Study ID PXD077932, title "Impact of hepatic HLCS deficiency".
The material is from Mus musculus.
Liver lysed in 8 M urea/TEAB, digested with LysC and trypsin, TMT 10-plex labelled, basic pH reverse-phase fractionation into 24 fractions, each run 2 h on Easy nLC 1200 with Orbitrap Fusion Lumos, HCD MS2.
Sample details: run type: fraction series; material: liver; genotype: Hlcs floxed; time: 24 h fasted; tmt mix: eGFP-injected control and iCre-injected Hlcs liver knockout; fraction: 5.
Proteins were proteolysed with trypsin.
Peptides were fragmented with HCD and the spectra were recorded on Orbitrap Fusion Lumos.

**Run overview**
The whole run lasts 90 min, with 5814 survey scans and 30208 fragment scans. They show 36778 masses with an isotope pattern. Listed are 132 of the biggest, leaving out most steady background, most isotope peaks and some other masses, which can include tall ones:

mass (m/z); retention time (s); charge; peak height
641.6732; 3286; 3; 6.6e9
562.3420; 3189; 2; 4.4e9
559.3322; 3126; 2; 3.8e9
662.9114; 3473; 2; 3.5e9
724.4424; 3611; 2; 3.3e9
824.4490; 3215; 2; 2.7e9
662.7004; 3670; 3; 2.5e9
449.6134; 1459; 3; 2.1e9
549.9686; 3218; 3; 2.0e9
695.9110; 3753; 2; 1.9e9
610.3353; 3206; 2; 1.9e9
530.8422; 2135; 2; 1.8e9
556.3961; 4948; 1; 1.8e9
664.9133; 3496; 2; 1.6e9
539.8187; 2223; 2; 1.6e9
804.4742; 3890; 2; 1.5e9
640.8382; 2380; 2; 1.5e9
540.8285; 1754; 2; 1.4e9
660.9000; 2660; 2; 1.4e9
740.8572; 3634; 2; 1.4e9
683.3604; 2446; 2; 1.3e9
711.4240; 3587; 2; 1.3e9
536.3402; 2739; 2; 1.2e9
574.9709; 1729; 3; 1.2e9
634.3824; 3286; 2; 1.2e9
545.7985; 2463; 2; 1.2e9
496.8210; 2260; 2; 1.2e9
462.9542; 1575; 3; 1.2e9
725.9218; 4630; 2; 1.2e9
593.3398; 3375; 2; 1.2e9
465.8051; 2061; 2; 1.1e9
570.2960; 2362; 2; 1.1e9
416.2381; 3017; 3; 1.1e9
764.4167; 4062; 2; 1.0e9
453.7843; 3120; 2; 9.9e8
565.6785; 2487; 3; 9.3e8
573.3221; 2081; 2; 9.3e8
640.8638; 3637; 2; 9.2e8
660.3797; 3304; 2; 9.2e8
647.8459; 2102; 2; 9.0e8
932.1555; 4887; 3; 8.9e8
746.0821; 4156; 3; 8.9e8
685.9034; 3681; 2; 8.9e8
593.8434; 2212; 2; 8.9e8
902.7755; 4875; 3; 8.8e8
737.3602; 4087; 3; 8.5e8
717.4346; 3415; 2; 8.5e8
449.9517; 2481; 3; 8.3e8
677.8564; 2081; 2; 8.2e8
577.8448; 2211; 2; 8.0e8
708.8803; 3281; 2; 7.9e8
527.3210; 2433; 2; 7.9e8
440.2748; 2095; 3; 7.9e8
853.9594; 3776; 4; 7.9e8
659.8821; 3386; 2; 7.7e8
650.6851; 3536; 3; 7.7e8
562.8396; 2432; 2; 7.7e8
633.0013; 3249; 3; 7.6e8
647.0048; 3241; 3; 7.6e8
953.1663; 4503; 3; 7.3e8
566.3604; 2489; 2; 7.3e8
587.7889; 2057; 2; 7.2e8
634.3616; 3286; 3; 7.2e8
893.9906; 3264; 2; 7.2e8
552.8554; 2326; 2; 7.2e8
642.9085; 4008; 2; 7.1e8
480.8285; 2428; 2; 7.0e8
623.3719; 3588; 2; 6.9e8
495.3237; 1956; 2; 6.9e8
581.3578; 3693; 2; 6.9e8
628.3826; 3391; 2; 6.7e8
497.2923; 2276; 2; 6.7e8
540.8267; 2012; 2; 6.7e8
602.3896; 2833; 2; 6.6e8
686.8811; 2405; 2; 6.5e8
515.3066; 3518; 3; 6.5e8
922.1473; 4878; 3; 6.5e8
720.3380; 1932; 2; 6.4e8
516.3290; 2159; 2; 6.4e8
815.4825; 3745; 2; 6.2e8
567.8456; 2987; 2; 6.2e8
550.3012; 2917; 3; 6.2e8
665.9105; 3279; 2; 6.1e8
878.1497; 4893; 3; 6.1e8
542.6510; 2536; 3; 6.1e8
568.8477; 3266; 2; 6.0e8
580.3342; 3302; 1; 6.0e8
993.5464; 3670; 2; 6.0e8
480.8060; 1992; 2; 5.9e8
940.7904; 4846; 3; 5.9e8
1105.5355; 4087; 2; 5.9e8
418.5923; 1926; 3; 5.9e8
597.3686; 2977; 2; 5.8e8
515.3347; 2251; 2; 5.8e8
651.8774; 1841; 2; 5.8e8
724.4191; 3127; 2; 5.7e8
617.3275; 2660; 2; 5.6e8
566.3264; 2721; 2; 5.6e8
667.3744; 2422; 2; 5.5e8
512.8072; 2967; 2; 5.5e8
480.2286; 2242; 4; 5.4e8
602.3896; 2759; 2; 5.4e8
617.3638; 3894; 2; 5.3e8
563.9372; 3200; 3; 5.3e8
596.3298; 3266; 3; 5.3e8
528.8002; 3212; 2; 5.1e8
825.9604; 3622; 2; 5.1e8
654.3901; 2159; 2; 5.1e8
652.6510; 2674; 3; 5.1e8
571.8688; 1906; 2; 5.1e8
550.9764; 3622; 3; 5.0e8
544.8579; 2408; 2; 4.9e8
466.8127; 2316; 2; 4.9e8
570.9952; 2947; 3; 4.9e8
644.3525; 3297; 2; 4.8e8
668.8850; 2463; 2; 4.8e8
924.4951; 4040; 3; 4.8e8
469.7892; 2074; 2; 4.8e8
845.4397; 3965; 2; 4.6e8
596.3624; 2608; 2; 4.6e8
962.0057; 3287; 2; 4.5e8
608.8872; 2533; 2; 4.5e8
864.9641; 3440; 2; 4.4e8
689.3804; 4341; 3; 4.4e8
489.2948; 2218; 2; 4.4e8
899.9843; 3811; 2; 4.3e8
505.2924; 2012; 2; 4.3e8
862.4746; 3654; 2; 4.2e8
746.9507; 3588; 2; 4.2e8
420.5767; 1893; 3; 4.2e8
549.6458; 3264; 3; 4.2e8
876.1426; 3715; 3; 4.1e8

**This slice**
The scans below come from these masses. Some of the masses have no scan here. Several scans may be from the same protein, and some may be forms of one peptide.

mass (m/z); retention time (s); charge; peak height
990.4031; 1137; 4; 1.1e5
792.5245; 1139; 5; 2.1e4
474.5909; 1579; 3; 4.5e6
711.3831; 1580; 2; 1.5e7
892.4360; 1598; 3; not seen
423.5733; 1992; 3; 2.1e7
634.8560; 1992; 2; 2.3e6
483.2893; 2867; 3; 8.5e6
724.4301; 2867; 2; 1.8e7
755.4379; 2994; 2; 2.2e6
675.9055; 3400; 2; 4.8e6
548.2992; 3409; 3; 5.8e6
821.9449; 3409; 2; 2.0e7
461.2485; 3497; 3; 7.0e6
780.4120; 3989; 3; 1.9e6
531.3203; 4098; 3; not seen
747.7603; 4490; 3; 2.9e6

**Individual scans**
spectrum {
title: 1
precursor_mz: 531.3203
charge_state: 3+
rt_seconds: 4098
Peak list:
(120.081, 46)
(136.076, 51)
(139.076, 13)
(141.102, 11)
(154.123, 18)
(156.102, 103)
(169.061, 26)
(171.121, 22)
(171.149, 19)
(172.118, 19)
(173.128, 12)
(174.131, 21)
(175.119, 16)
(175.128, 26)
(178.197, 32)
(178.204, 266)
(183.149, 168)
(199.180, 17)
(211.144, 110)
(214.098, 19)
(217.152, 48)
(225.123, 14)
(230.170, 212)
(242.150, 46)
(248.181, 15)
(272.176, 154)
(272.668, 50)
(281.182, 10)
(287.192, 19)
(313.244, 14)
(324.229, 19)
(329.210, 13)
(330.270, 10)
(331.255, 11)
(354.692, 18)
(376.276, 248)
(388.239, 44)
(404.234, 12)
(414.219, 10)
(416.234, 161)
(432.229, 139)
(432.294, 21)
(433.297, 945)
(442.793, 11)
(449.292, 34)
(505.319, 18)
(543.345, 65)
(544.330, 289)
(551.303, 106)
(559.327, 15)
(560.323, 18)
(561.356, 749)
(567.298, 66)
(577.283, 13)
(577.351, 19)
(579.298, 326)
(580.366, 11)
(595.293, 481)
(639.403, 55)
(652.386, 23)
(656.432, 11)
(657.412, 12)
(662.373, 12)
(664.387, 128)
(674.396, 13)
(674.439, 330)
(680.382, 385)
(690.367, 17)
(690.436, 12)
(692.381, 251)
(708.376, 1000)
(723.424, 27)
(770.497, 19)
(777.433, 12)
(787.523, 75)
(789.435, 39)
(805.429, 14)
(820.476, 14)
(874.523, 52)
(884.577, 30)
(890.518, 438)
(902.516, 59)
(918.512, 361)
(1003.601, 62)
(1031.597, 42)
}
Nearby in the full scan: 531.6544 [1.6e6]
Ranking: not identified

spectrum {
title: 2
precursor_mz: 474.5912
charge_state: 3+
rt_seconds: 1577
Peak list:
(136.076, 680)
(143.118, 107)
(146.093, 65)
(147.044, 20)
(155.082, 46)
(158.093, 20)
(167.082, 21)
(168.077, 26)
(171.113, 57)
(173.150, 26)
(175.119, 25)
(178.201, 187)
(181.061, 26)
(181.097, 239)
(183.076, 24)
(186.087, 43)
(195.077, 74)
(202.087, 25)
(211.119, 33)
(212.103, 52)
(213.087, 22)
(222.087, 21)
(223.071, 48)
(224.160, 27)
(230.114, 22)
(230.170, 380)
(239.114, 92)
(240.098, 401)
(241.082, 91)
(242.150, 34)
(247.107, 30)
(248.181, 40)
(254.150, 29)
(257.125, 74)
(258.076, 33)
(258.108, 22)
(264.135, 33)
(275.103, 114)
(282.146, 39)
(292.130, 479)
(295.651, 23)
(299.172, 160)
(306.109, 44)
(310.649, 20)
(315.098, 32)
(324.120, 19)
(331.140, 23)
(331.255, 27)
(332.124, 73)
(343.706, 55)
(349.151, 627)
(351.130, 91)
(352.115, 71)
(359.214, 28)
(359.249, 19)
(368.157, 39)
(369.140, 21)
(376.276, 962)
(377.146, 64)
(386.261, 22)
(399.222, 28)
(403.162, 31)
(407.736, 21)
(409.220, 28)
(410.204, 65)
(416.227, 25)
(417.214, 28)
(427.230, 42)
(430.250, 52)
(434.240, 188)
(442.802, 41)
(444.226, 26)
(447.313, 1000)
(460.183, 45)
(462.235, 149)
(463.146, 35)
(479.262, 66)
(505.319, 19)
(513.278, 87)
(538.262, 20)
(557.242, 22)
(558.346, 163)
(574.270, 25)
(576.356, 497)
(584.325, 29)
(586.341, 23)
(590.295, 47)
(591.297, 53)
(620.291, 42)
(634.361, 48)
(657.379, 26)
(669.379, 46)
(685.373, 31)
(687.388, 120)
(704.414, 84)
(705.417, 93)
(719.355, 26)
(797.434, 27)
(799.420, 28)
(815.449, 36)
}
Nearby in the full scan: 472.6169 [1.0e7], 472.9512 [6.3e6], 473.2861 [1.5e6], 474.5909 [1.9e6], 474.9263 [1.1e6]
Ranking:
1) YQGLQQQEAK[TMT6plex] - 99%
Protein: Early endosome antigen 1 (Eea1, Q8BL66)
Labelled peaks: 376.276 = y1; 447.313 = y2; 224.160 = y2^2; 576.356 = y3; 704.414 = y4; 292.130 = b2; 349.151 = b3; 462.235 = b4; 590.295 = b5; 359.249 = y1-NH3; 558.346 = y3-H2O; 687.388 = y4-NH3; 343.706 = y4-H2O^2; 815.449 = y5-NH3; 407.736 = y5-H2O^2; 275.103 = b2-NH3; 331.140 = b3-H2O; 332.124 = b3-NH3; 444.226 = b4-H2O; 264.135 = a2; 434.240 = a4; 143.118 = int GL-CO; 158.093 = int QG-CO; 171.113 = int GL; 186.087 = int QG; 230.114 = int QE-CO; 240.098 = int QE-H2O; 242.150 = int LQ; 257.125 = int QQ; 258.108 = int QE; 299.172 = int QGL; 427.230 = int QGLQ; 136.076 = immonium Y; 230.170 = tag ion

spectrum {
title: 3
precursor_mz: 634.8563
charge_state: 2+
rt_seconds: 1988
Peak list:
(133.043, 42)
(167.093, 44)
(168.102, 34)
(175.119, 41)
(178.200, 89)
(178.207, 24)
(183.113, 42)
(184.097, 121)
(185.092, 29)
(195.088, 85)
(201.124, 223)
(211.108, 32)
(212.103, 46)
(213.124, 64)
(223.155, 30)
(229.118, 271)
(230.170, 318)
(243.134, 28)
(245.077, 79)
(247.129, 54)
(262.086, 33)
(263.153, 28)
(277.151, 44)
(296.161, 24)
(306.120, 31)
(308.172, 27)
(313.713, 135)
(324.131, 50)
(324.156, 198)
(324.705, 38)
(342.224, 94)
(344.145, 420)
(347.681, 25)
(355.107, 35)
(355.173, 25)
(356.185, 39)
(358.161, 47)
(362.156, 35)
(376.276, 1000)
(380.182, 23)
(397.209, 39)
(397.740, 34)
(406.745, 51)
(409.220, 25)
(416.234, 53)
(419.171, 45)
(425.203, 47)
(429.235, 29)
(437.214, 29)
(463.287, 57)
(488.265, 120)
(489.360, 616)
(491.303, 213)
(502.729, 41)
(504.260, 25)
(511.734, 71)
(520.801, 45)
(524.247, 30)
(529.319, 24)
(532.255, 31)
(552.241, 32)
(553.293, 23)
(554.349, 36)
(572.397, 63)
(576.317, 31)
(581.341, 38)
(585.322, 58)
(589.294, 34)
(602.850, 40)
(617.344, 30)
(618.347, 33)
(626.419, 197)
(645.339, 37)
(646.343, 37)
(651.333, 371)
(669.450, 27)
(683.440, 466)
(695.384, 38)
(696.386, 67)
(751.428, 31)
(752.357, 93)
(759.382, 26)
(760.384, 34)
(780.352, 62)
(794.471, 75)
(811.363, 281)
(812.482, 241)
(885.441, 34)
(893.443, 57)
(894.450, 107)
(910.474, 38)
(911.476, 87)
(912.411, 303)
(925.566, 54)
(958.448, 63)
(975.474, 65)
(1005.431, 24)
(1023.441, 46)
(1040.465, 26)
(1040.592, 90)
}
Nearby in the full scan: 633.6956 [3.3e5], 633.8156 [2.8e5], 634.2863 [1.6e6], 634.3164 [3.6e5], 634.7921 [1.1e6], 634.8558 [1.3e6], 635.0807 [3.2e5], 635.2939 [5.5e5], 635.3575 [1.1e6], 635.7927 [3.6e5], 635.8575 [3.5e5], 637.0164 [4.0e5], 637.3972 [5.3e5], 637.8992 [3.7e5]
Ranking:
1) VEDLEGHIK[TMT6plex] - 99%
Protein: Early endosome antigen 1 (Eea1, Q8BL66)
Labelled peaks: 376.276 = y1; 489.360 = y2; 626.419 = y3; 683.440 = y4; 342.224 = y4^2; 812.482 = y5; 406.745 = y5^2; 925.566 = y6; 463.287 = y6^2; 1040.592 = y7; 520.801 = y7^2; 585.322 = y8^2; 229.118 = b2; 344.145 = b3; 780.352 = b7; 893.443 = b8; 794.471 = y5-H2O; 397.740 = y5-H2O^2; 576.317 = y8-H2O^2; 211.108 = b2-H2O; 201.124 = a2; 752.357 = a7; 167.093 = int GH-CO; 195.088 = int GH; 243.134 = int LE; 245.077 = int ED; 306.120 = int EGH-H2O; 308.172 = int GHI; 324.131 = int EGH; 358.161 = int EDL; 437.214 = int LEGH; 230.170 = tag ion

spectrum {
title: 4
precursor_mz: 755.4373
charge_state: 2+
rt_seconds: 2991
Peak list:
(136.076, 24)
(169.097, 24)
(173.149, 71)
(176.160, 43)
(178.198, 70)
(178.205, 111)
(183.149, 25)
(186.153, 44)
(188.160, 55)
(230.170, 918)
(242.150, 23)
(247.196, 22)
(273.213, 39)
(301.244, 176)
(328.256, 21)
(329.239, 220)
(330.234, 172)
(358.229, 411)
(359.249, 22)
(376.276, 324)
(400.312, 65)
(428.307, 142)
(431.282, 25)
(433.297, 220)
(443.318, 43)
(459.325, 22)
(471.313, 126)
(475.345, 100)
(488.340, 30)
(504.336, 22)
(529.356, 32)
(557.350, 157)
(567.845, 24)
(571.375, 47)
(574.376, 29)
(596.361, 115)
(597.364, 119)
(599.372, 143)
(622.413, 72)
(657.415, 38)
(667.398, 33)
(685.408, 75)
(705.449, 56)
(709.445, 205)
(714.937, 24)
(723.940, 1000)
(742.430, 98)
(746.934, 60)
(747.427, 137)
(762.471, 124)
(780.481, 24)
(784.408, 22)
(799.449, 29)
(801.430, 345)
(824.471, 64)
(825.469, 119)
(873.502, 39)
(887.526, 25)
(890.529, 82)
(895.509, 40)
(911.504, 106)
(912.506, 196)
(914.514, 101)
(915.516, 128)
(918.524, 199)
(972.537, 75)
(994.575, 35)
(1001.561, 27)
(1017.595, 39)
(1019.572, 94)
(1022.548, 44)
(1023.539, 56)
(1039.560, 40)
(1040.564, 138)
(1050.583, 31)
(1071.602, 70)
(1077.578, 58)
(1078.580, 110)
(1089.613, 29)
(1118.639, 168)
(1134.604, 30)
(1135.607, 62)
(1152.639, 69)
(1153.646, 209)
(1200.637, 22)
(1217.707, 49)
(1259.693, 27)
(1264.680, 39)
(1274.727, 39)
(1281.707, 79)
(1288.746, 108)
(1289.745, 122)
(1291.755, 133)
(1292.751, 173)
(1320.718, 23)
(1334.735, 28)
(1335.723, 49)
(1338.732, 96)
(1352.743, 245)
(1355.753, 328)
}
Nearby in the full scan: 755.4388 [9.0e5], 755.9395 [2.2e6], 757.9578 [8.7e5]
Ranking:
1) [TMT6plex]-QLQSDLYGK[TMT6plex] - 99%
Protein: Early endosome antigen 1 (Eea1, Q8BL66)
Labelled peaks: 376.276 = y1; 433.297 = y2; 596.361 = y3; 709.445 = y4; 824.471 = y5; 911.504 = y6; 1039.560 = y7; 1152.639 = y8; 358.229 = b1; 471.313 = b2; 599.372 = b3; 801.430 = b5; 914.514 = b6; 1077.578 = b7; 1134.604 = b8; 359.249 = y1-NH3; 784.408 = b5-NH3; 330.234 = a1; 443.318 = a2; 571.375 = a3; 136.076 = immonium Y; 230.170 = tag ion
Probable second peptide in the scan: [TMT6plex]-VVEQGM[Oxidation]FVK[TMT6plex] (2+, m/z 755.94): 428.307 = b2; 475.345 = y2; 557.350 = b3; 622.413 = y3; 685.408 = b4; 742.430 = b5; 1135.607 = b8

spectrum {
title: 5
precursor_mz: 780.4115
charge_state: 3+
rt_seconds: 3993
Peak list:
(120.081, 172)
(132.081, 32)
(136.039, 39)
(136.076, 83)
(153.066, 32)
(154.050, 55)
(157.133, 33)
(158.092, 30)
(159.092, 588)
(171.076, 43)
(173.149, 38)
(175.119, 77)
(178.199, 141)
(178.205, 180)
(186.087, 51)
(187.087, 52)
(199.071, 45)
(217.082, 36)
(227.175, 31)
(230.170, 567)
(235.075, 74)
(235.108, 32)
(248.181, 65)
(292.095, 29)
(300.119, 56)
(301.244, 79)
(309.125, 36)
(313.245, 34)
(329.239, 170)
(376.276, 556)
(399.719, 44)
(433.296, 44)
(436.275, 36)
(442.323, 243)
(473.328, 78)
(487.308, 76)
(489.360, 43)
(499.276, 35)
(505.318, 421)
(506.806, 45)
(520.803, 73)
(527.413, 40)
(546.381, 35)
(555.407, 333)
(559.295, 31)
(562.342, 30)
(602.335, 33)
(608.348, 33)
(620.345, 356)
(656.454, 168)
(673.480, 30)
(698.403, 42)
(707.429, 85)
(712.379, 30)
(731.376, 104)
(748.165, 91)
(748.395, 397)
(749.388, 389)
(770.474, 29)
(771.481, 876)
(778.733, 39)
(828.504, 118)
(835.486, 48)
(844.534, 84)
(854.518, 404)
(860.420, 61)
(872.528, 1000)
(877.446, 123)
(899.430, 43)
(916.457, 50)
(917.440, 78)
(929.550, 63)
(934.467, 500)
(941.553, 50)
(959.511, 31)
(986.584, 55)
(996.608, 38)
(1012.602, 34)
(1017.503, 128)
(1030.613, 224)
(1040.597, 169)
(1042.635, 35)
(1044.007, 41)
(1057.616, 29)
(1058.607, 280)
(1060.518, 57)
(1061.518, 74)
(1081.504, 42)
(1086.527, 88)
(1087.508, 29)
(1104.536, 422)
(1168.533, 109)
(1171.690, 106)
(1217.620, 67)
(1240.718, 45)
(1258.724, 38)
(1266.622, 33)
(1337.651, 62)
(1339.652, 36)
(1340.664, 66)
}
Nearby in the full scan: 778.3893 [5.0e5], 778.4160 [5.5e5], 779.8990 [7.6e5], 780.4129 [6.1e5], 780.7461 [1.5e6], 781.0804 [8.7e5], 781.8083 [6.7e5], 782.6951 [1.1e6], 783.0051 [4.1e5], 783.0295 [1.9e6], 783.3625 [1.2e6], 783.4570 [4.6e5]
Ranking:
1) [TMT6plex]-VLITDTWISM[Oxidation]GQEDEK[TMT6plex] - 99%
Protein: Ornithine transcarbamylase, mitochondrial (Otc, P11725)
Labelled peaks: 376.276 = y1; 505.318 = y2; 620.345 = y3; 749.388 = y4; 877.446 = y5; 934.467 = y6; 1081.504 = y7; 1168.533 = y8; 329.239 = b1; 442.323 = b2; 555.407 = b3; 656.454 = b4; 771.481 = b5; 872.528 = b6; 1058.607 = b7; 1171.690 = b8; 1258.724 = b9; 487.308 = y2-H2O; 602.335 = y3-H2O; 731.376 = y4-H2O; 860.420 = y5-NH3; 916.457 = y6-H2O; 917.440 = y6-NH3; 1017.503 = y7-CH4SO; 1104.536 = y8-CH4SO; 1217.620 = y9-CH4SO; 854.518 = b6-H2O; 1040.597 = b7-H2O; 1240.718 = b9-H2O; 301.244 = a1; 527.413 = a3; 844.534 = a6; 1030.613 = a7; 158.092 = int GQ-CO; 186.087 = int GQ; 199.071 = int TD-H2O; 217.082 = int TD; 227.175 = int LI; 235.075 = int SM[Oxidation]; 292.095 = int SM[Oxidation]G; 159.092 = immonium W; 230.170 = tag ion

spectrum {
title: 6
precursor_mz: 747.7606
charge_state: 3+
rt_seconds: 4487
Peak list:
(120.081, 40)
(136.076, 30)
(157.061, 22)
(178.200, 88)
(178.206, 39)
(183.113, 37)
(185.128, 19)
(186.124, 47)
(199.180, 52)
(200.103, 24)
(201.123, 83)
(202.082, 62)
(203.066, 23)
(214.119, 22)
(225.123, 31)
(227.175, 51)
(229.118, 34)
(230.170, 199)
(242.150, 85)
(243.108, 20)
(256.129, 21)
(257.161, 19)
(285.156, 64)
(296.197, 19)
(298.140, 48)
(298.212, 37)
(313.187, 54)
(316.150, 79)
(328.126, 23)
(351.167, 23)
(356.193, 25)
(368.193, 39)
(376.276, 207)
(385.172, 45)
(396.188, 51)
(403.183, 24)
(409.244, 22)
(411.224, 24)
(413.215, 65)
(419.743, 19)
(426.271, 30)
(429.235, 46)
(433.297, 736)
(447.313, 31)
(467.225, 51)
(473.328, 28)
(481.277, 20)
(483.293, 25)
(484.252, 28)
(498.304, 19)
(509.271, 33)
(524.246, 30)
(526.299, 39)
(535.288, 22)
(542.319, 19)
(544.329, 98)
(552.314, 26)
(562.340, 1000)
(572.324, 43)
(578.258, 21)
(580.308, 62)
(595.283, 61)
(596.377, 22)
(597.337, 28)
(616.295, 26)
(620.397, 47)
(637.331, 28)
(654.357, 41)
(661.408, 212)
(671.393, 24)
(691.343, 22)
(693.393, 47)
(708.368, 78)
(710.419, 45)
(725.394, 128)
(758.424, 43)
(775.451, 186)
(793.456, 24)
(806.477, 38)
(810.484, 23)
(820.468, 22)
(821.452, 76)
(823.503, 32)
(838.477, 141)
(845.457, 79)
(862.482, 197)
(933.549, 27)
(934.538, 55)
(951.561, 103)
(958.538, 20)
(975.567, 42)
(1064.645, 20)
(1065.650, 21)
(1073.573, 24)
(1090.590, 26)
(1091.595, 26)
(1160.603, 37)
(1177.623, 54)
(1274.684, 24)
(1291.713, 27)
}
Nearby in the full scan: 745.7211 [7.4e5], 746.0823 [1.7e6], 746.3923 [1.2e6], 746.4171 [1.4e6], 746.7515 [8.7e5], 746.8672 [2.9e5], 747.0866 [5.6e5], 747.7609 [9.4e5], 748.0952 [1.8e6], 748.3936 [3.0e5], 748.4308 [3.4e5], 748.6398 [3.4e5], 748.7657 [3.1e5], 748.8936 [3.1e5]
Ranking:
1) LQNGLQALLISDLSNVEGK[TMT6plex] - 99%
Protein: Nardilysin (Nrdc, Q8BHG1)
Labelled peaks: 376.276 = y1; 433.297 = y2; 562.340 = y3; 661.408 = y4; 775.451 = y5; 862.482 = y6; 975.567 = y7; 1090.590 = y8; 1177.623 = y9; 242.150 = b2; 356.193 = b3; 413.215 = b4; 526.299 = b5; 654.357 = b6; 725.394 = b7; 838.477 = b8; 951.561 = b9; 1064.645 = b10; 544.329 = y3-H2O; 758.424 = y5-NH3; 845.457 = y6-NH3; 958.538 = y7-NH3; 1073.573 = y8-NH3; 1160.603 = y9-NH3; 580.308 = y9-H2O^2; 693.393 = y11-H2O^2; 225.123 = b2-NH3; 396.188 = b4-NH3; 509.271 = b5-NH3; 637.331 = b6-NH3; 708.368 = b7-NH3; 820.468 = b8-H2O; 821.452 = b8-NH3; 933.549 = b9-H2O; 934.538 = b9-NH3; 498.304 = a5; 810.484 = a8; 183.113 = int IS-H2O; 185.128 = int AL; 186.124 = int NV-CO; 199.180 = int LL-CO; 200.103 = int QA; 201.123 = int IS; 202.082 = int SN; 203.066 = int SD; 214.119 = int NV; 227.175 = int LL; 229.118 = int DL; 243.108 = int QN; 285.156 = int NGL; 298.140 = int ISD-H2O; 298.212 = int ALL; 313.187 = int LQA; 316.150 = int ISD; 403.183 = int SDLS; 426.271 = int LQAL; 429.235 = int LISD; 230.170 = tag ion; 1065.650 = b10 iso1; 1091.595 = y8 iso1

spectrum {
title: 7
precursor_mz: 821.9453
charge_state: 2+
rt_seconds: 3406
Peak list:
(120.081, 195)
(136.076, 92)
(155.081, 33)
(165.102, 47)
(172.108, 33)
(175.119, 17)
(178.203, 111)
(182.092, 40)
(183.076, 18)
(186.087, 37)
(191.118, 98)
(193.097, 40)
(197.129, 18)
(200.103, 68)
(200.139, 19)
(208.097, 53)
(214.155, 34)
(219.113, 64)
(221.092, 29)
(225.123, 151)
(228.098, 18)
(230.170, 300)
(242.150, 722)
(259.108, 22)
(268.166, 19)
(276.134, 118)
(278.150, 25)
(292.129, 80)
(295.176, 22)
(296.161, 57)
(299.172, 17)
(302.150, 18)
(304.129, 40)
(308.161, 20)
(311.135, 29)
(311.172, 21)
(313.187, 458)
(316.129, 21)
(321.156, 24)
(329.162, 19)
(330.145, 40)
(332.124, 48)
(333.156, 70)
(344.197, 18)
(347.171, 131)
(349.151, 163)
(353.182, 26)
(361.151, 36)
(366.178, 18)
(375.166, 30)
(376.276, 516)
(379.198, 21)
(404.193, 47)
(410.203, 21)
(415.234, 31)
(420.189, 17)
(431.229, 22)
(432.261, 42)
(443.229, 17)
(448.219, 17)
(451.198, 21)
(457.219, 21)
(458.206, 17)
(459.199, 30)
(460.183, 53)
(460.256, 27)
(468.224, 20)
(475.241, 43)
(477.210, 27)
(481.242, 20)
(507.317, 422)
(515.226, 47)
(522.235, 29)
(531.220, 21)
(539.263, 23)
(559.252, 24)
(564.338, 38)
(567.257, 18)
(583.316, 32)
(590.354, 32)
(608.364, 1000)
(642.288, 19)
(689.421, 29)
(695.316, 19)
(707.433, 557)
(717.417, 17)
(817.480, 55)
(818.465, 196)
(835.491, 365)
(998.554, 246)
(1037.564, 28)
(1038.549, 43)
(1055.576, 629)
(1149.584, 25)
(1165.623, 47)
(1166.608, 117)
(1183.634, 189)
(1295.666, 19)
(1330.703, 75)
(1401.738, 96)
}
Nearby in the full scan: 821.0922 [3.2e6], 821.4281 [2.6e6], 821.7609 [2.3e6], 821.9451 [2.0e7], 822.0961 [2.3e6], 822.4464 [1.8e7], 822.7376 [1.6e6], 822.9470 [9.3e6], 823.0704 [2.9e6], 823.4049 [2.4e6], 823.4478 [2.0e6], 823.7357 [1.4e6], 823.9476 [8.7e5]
Ranking:
1) LQAFQGYQVTMK[TMT6plex] - 99%
Protein: Ornithine transcarbamylase, mitochondrial (Otc, P11725)
Labelled peaks: 376.276 = y1; 507.317 = y2; 608.364 = y3; 707.433 = y4; 835.491 = y5; 998.554 = y6; 1055.576 = y7; 1183.634 = y8; 1330.703 = y9; 1401.738 = y10; 242.150 = b2; 313.187 = b3; 460.256 = b4; 590.354 = y3-H2O; 689.421 = y4-H2O; 817.480 = y5-H2O; 818.465 = y5-NH3; 1037.564 = y7-H2O; 1038.549 = y7-NH3; 1165.623 = y8-H2O; 1166.608 = y8-NH3; 583.316 = y8-H2O^2; 225.123 = b2-NH3; 295.176 = b3-H2O; 296.161 = b3-NH3; 443.229 = b4-NH3; 214.155 = a2; 432.261 = a4; 172.108 = int QA-CO; 186.087 = int QG; 191.118 = int AF-CO; 193.097 = int GY-CO; 200.103 = int QA; 219.113 = int AF; 221.092 = int GY; 276.134 = int FQ; 292.129 = int YQ; 333.156 = int FQG; 347.171 = int QAF; 349.151 = int QGY; 404.193 = int AFQG; 448.219 = int GYQV; 477.210 = int QGYQ; 120.081 = immonium F; 136.076 = immonium Y; 230.170 = tag ion

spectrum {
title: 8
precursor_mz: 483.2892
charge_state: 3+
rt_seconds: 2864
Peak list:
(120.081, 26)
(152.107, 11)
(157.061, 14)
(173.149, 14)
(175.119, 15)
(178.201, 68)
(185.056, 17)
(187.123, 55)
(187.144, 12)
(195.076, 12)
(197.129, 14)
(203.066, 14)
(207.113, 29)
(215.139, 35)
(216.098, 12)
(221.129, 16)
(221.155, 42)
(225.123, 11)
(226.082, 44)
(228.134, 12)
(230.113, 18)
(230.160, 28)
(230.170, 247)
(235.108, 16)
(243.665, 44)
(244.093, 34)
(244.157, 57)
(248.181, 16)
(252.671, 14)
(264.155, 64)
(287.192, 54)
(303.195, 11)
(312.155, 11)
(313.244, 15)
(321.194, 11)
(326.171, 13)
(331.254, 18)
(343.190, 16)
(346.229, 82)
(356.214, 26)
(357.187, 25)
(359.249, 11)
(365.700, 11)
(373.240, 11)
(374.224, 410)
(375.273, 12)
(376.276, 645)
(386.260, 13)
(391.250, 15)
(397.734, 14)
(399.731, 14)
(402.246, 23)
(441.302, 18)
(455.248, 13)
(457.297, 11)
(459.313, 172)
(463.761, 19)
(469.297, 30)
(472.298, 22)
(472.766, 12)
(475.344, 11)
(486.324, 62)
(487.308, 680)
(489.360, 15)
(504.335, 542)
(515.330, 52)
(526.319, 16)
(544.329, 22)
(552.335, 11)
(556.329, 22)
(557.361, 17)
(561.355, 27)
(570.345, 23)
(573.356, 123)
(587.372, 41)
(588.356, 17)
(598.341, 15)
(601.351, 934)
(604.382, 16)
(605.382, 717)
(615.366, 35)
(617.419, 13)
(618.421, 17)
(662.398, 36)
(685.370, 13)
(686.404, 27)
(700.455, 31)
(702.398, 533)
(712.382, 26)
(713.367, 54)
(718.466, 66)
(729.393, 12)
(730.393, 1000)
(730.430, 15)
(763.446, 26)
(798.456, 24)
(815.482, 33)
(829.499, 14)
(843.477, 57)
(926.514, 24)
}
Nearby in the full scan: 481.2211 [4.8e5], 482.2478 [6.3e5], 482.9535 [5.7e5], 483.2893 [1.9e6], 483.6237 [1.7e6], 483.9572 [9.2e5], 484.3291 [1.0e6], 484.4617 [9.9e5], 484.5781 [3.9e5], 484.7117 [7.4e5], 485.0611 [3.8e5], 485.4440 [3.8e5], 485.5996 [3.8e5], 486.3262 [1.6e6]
Ranking:
1) [TMT6plex]-GSINELTQK[TMT6plex] - 99%
Protein: Early endosome antigen 1 (Eea1, Q8BL66)
Labelled peaks: 376.276 = y1; 504.335 = y2; 252.671 = y2^2; 605.382 = y3; 303.195 = y3^2; 718.466 = y4; 287.192 = b1; 374.224 = b2; 487.308 = b3; 601.351 = b4; 730.393 = b5; 843.477 = b6; 359.249 = y1-NH3; 486.324 = y2-H2O; 244.157 = y2-NH3^2; 587.372 = y3-H2O; 588.356 = y3-NH3; 700.455 = y4-H2O; 829.499 = y5-H2O; 472.766 = y6-NH3^2; 356.214 = b2-H2O; 469.297 = b3-H2O; 712.382 = b5-H2O; 713.367 = b5-NH3; 926.514 = b7-H2O; 346.229 = a2; 459.313 = a3; 573.356 = a4; 702.398 = a5; 815.482 = a6; 187.144 = int LT-CO; 197.129 = int LT-H2O; 215.139 = int LT; 216.098 = int NE-CO; 226.082 = int NE-H2O; 228.134 = int IN; 230.113 = int TQ; 244.093 = int NE; 230.170 = tag ion

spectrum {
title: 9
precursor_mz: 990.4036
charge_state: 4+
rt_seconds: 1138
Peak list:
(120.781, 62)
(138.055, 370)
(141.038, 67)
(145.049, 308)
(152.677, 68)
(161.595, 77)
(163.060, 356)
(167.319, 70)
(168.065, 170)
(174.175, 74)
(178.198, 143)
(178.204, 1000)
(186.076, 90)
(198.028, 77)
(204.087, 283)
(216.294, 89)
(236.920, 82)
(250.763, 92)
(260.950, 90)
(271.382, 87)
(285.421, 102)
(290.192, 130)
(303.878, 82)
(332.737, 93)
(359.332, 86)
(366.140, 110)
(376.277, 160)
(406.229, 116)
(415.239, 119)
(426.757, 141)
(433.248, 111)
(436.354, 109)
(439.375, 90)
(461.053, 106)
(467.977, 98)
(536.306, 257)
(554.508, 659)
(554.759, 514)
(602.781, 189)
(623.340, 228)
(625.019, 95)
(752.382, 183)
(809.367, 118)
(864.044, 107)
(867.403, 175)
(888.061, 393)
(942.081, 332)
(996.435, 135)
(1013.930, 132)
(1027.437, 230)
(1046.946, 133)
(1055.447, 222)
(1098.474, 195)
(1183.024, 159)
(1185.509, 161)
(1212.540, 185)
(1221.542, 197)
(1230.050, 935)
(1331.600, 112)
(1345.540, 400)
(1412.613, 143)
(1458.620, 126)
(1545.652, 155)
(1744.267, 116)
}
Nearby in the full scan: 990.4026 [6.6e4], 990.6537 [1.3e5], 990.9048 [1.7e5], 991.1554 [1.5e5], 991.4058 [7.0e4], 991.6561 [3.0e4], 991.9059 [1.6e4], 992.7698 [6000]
Ranking:
1) [TMT6plex]-N[Glycan:HexNAc2Hex8]ETHSIC[Carbamidomethyl]SAC[Carbamidomethyl]DESC[Carbamidomethyl]K[TMT6plex] - 90%
Protein: Protein disulfide isomerase Creld2 (Creld2, Q9CYA0)
Labelled peaks: 376.277 = y1; 536.306 = y2; 623.340 = y3; 752.382 = y4; 867.403 = y5; 1027.437 = y6; 1098.474 = y7; 1185.509 = y8; 1345.540 = y9; 1458.620 = y10; 1545.652 = y11; 1212.540 = b9-NH3; 138.055 = oxonium HexNAc fragment; 168.065 = oxonium HexNAc-2H2O; 186.076 = oxonium HexNAc-H2O; 204.087 = oxonium HexNAc; 366.140 = oxonium HexHexNAc; 888.061 = Y2^3; 942.081 = Y3^3; 1230.050 = Y1^2; 1331.600 = Y2^2; 1412.613 = Y3^2

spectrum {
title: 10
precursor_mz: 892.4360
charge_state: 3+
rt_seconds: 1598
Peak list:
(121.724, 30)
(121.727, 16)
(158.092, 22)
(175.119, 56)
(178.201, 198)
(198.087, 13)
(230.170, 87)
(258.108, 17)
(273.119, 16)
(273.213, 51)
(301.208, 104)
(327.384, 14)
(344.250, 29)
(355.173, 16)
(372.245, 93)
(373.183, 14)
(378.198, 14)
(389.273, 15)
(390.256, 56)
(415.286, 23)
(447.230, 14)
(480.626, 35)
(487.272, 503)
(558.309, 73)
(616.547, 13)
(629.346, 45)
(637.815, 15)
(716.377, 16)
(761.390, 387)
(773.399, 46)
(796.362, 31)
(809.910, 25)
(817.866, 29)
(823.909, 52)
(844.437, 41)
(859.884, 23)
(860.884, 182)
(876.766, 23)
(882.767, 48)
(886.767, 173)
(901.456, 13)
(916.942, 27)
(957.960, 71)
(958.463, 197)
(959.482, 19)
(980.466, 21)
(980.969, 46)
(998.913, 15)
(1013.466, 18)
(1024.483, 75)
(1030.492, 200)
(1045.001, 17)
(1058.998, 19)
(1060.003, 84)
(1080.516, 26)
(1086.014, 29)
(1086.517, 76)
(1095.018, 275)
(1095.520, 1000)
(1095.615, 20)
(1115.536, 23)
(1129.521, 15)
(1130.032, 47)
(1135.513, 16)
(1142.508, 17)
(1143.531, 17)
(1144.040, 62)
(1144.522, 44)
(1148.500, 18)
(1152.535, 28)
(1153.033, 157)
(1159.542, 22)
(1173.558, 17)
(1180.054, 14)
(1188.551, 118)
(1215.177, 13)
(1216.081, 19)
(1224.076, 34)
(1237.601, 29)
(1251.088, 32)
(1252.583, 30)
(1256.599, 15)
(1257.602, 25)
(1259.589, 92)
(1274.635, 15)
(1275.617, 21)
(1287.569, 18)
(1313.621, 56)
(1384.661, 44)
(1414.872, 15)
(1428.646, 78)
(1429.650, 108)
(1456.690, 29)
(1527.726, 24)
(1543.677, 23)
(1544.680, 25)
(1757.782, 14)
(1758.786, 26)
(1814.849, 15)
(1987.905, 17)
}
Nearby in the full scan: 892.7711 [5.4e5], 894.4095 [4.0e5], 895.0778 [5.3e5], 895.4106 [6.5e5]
Ranking:
1) [TMT6plex]-AAN[Deamidated]AASGAGGSSAAAGSRPGDGGSLGSGAR - 99%
Protein: Protein CDV3 (Cdv3, Q4VAA2)
Labelled peaks: 175.119 = y1; 447.230 = y5; 761.390 = y9; 1030.492 = y12; 980.466 = y24^2; 1095.018 = y27^2; 1152.535 = y28^2; 301.208 = b1; 372.245 = b2; 487.272 = b3; 558.309 = b4; 629.346 = b5; 716.377 = b6; 773.399 = b7; 844.437 = b8; 901.456 = b9; 957.960 = b21^2; 1251.088 = b29^2; 158.092 = y1-NH3; 373.183 = y4-NH3; 1013.466 = y12-NH3; 1313.621 = y15-NH3; 1814.849 = y22-NH3; 1086.014 = y27-H2O^2; 1256.599 = b14-H2O; 1257.602 = b14-NH3; 1384.661 = b16-H2O; 273.213 = a1; 344.250 = a2; 886.767 = precursor-NH3^3; 258.108 = int AN[Deamidated]A; 273.119 = int SGAG; 230.170 = tag ion; 980.969 = y24^2 iso1

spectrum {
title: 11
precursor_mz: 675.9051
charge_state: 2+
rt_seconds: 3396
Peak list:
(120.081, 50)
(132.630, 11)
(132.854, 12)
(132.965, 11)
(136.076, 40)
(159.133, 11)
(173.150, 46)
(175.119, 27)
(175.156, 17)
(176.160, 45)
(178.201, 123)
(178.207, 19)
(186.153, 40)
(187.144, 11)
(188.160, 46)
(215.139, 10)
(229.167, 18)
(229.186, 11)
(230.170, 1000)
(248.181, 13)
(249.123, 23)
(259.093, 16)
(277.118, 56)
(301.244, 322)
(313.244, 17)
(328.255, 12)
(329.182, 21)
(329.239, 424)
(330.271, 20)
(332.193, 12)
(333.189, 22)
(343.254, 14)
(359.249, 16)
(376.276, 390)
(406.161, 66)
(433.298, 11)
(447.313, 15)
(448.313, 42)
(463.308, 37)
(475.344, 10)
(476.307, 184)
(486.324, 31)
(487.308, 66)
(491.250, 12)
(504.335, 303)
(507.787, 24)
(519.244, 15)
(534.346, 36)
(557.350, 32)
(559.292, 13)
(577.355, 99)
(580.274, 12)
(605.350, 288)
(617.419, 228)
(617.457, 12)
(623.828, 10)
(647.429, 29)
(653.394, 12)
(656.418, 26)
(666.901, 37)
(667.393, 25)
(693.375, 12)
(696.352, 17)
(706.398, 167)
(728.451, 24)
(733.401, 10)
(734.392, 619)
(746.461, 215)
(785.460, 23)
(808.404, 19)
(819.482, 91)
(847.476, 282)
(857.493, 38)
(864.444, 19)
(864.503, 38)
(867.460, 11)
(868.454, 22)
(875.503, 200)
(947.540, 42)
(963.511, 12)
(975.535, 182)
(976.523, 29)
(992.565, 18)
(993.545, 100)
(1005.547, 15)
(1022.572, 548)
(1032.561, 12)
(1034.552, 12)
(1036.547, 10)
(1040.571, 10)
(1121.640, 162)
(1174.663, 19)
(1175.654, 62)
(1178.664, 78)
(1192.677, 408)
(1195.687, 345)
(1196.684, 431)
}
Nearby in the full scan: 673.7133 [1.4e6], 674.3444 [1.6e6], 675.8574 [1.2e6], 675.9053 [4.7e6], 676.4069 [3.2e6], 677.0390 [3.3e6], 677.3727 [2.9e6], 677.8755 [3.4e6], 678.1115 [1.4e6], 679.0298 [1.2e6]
Ranking:
1) [TMT6plex]-VFEEIQK[TMT6plex] - 99%
Protein: Nardilysin (Nrdc, Q8BHG1)
Labelled peaks: 376.276 = y1; 504.335 = y2; 617.419 = y3; 746.461 = y4; 875.503 = y5; 1022.572 = y6; 329.239 = b1; 476.307 = b2; 605.350 = b3; 734.392 = b4; 847.476 = b5; 975.535 = b6; 359.249 = y1-NH3; 486.324 = y2-H2O; 487.308 = y2-NH3; 728.451 = y4-H2O; 857.493 = y5-H2O; 1005.547 = y6-NH3; 301.244 = a1; 448.313 = a2; 577.355 = a3; 706.398 = a4; 819.482 = a5; 947.540 = a6; 666.901 = precursor-H2O^2; 667.393 = precursor-NH3^2; 249.123 = int FE-CO; 259.093 = int EE; 277.118 = int FE; 406.161 = int FEE; 519.244 = int FEEI; 120.081 = immonium F; 230.170 = tag ion

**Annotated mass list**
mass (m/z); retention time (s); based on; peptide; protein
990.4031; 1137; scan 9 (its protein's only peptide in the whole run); [TMT6plex]-N[Glycan:HexNAc2Hex8]ETHSIC[Carbamidomethyl]SAC[Carbamidomethyl]DESC[Carbamidomethyl]K[TMT6plex]; Creld2 (rests on one peptide)
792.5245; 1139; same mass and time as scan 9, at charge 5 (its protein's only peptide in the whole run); [TMT6plex]-N[Glycan:HexNAc2Hex8]ETHSIC[Carbamidomethyl]SAC[Carbamidomethyl]DESC[Carbamidomethyl]K[TMT6plex]; Creld2 (rests on one peptide)
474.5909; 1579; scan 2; YQGLQQQEAK[TMT6plex]; Eea1
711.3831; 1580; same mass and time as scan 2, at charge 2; YQGLQQQEAK[TMT6plex]; Eea1
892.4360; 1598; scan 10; [TMT6plex]-AAN[Deamidated]AASGAGGSSAAAGSRPGDGGSLGSGAR; Cdv3
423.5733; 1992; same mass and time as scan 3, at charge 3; VEDLEGHIK[TMT6plex]; Eea1
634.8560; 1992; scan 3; VEDLEGHIK[TMT6plex]; Eea1
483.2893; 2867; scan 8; [TMT6plex]-GSINELTQK[TMT6plex]; Eea1
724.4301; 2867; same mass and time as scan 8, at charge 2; [TMT6plex]-GSINELTQK[TMT6plex]; Eea1
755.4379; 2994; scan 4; [TMT6plex]-QLQSDLYGK[TMT6plex]; Eea1
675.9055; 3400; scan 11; [TMT6plex]-VFEEIQK[TMT6plex]; Nrdc
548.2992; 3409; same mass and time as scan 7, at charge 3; LQAFQGYQVTMK[TMT6plex]; Otc
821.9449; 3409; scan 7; LQAFQGYQVTMK[TMT6plex]; Otc
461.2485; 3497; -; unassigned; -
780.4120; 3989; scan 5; [TMT6plex]-VLITDTWISM[Oxidation]GQEDEK[TMT6plex]; Otc
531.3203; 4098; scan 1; unassigned; -
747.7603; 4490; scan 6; LQNGLQALLISDLSNVEGK[TMT6plex]; Nrdc

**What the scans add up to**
- Scans 2, 3, 4 and 8: 4 peptides of Early endosome antigen 1 (Eea1, Q8BL66). These scans cover residues 116-125, 295-303, 725-733 and 1030-1038 of its 1411 residues.
- Scans 5 and 7: 2 peptides of Ornithine transcarbamylase, mitochondrial (Otc, P11725). These scans cover residues 259-274 and 278-289 of its 354 residues.
- Scans 6 and 11: 2 peptides of Nardilysin (Nrdc, Q8BHG1). These scans cover residues 115-133 and 552-558 of its 1161 residues.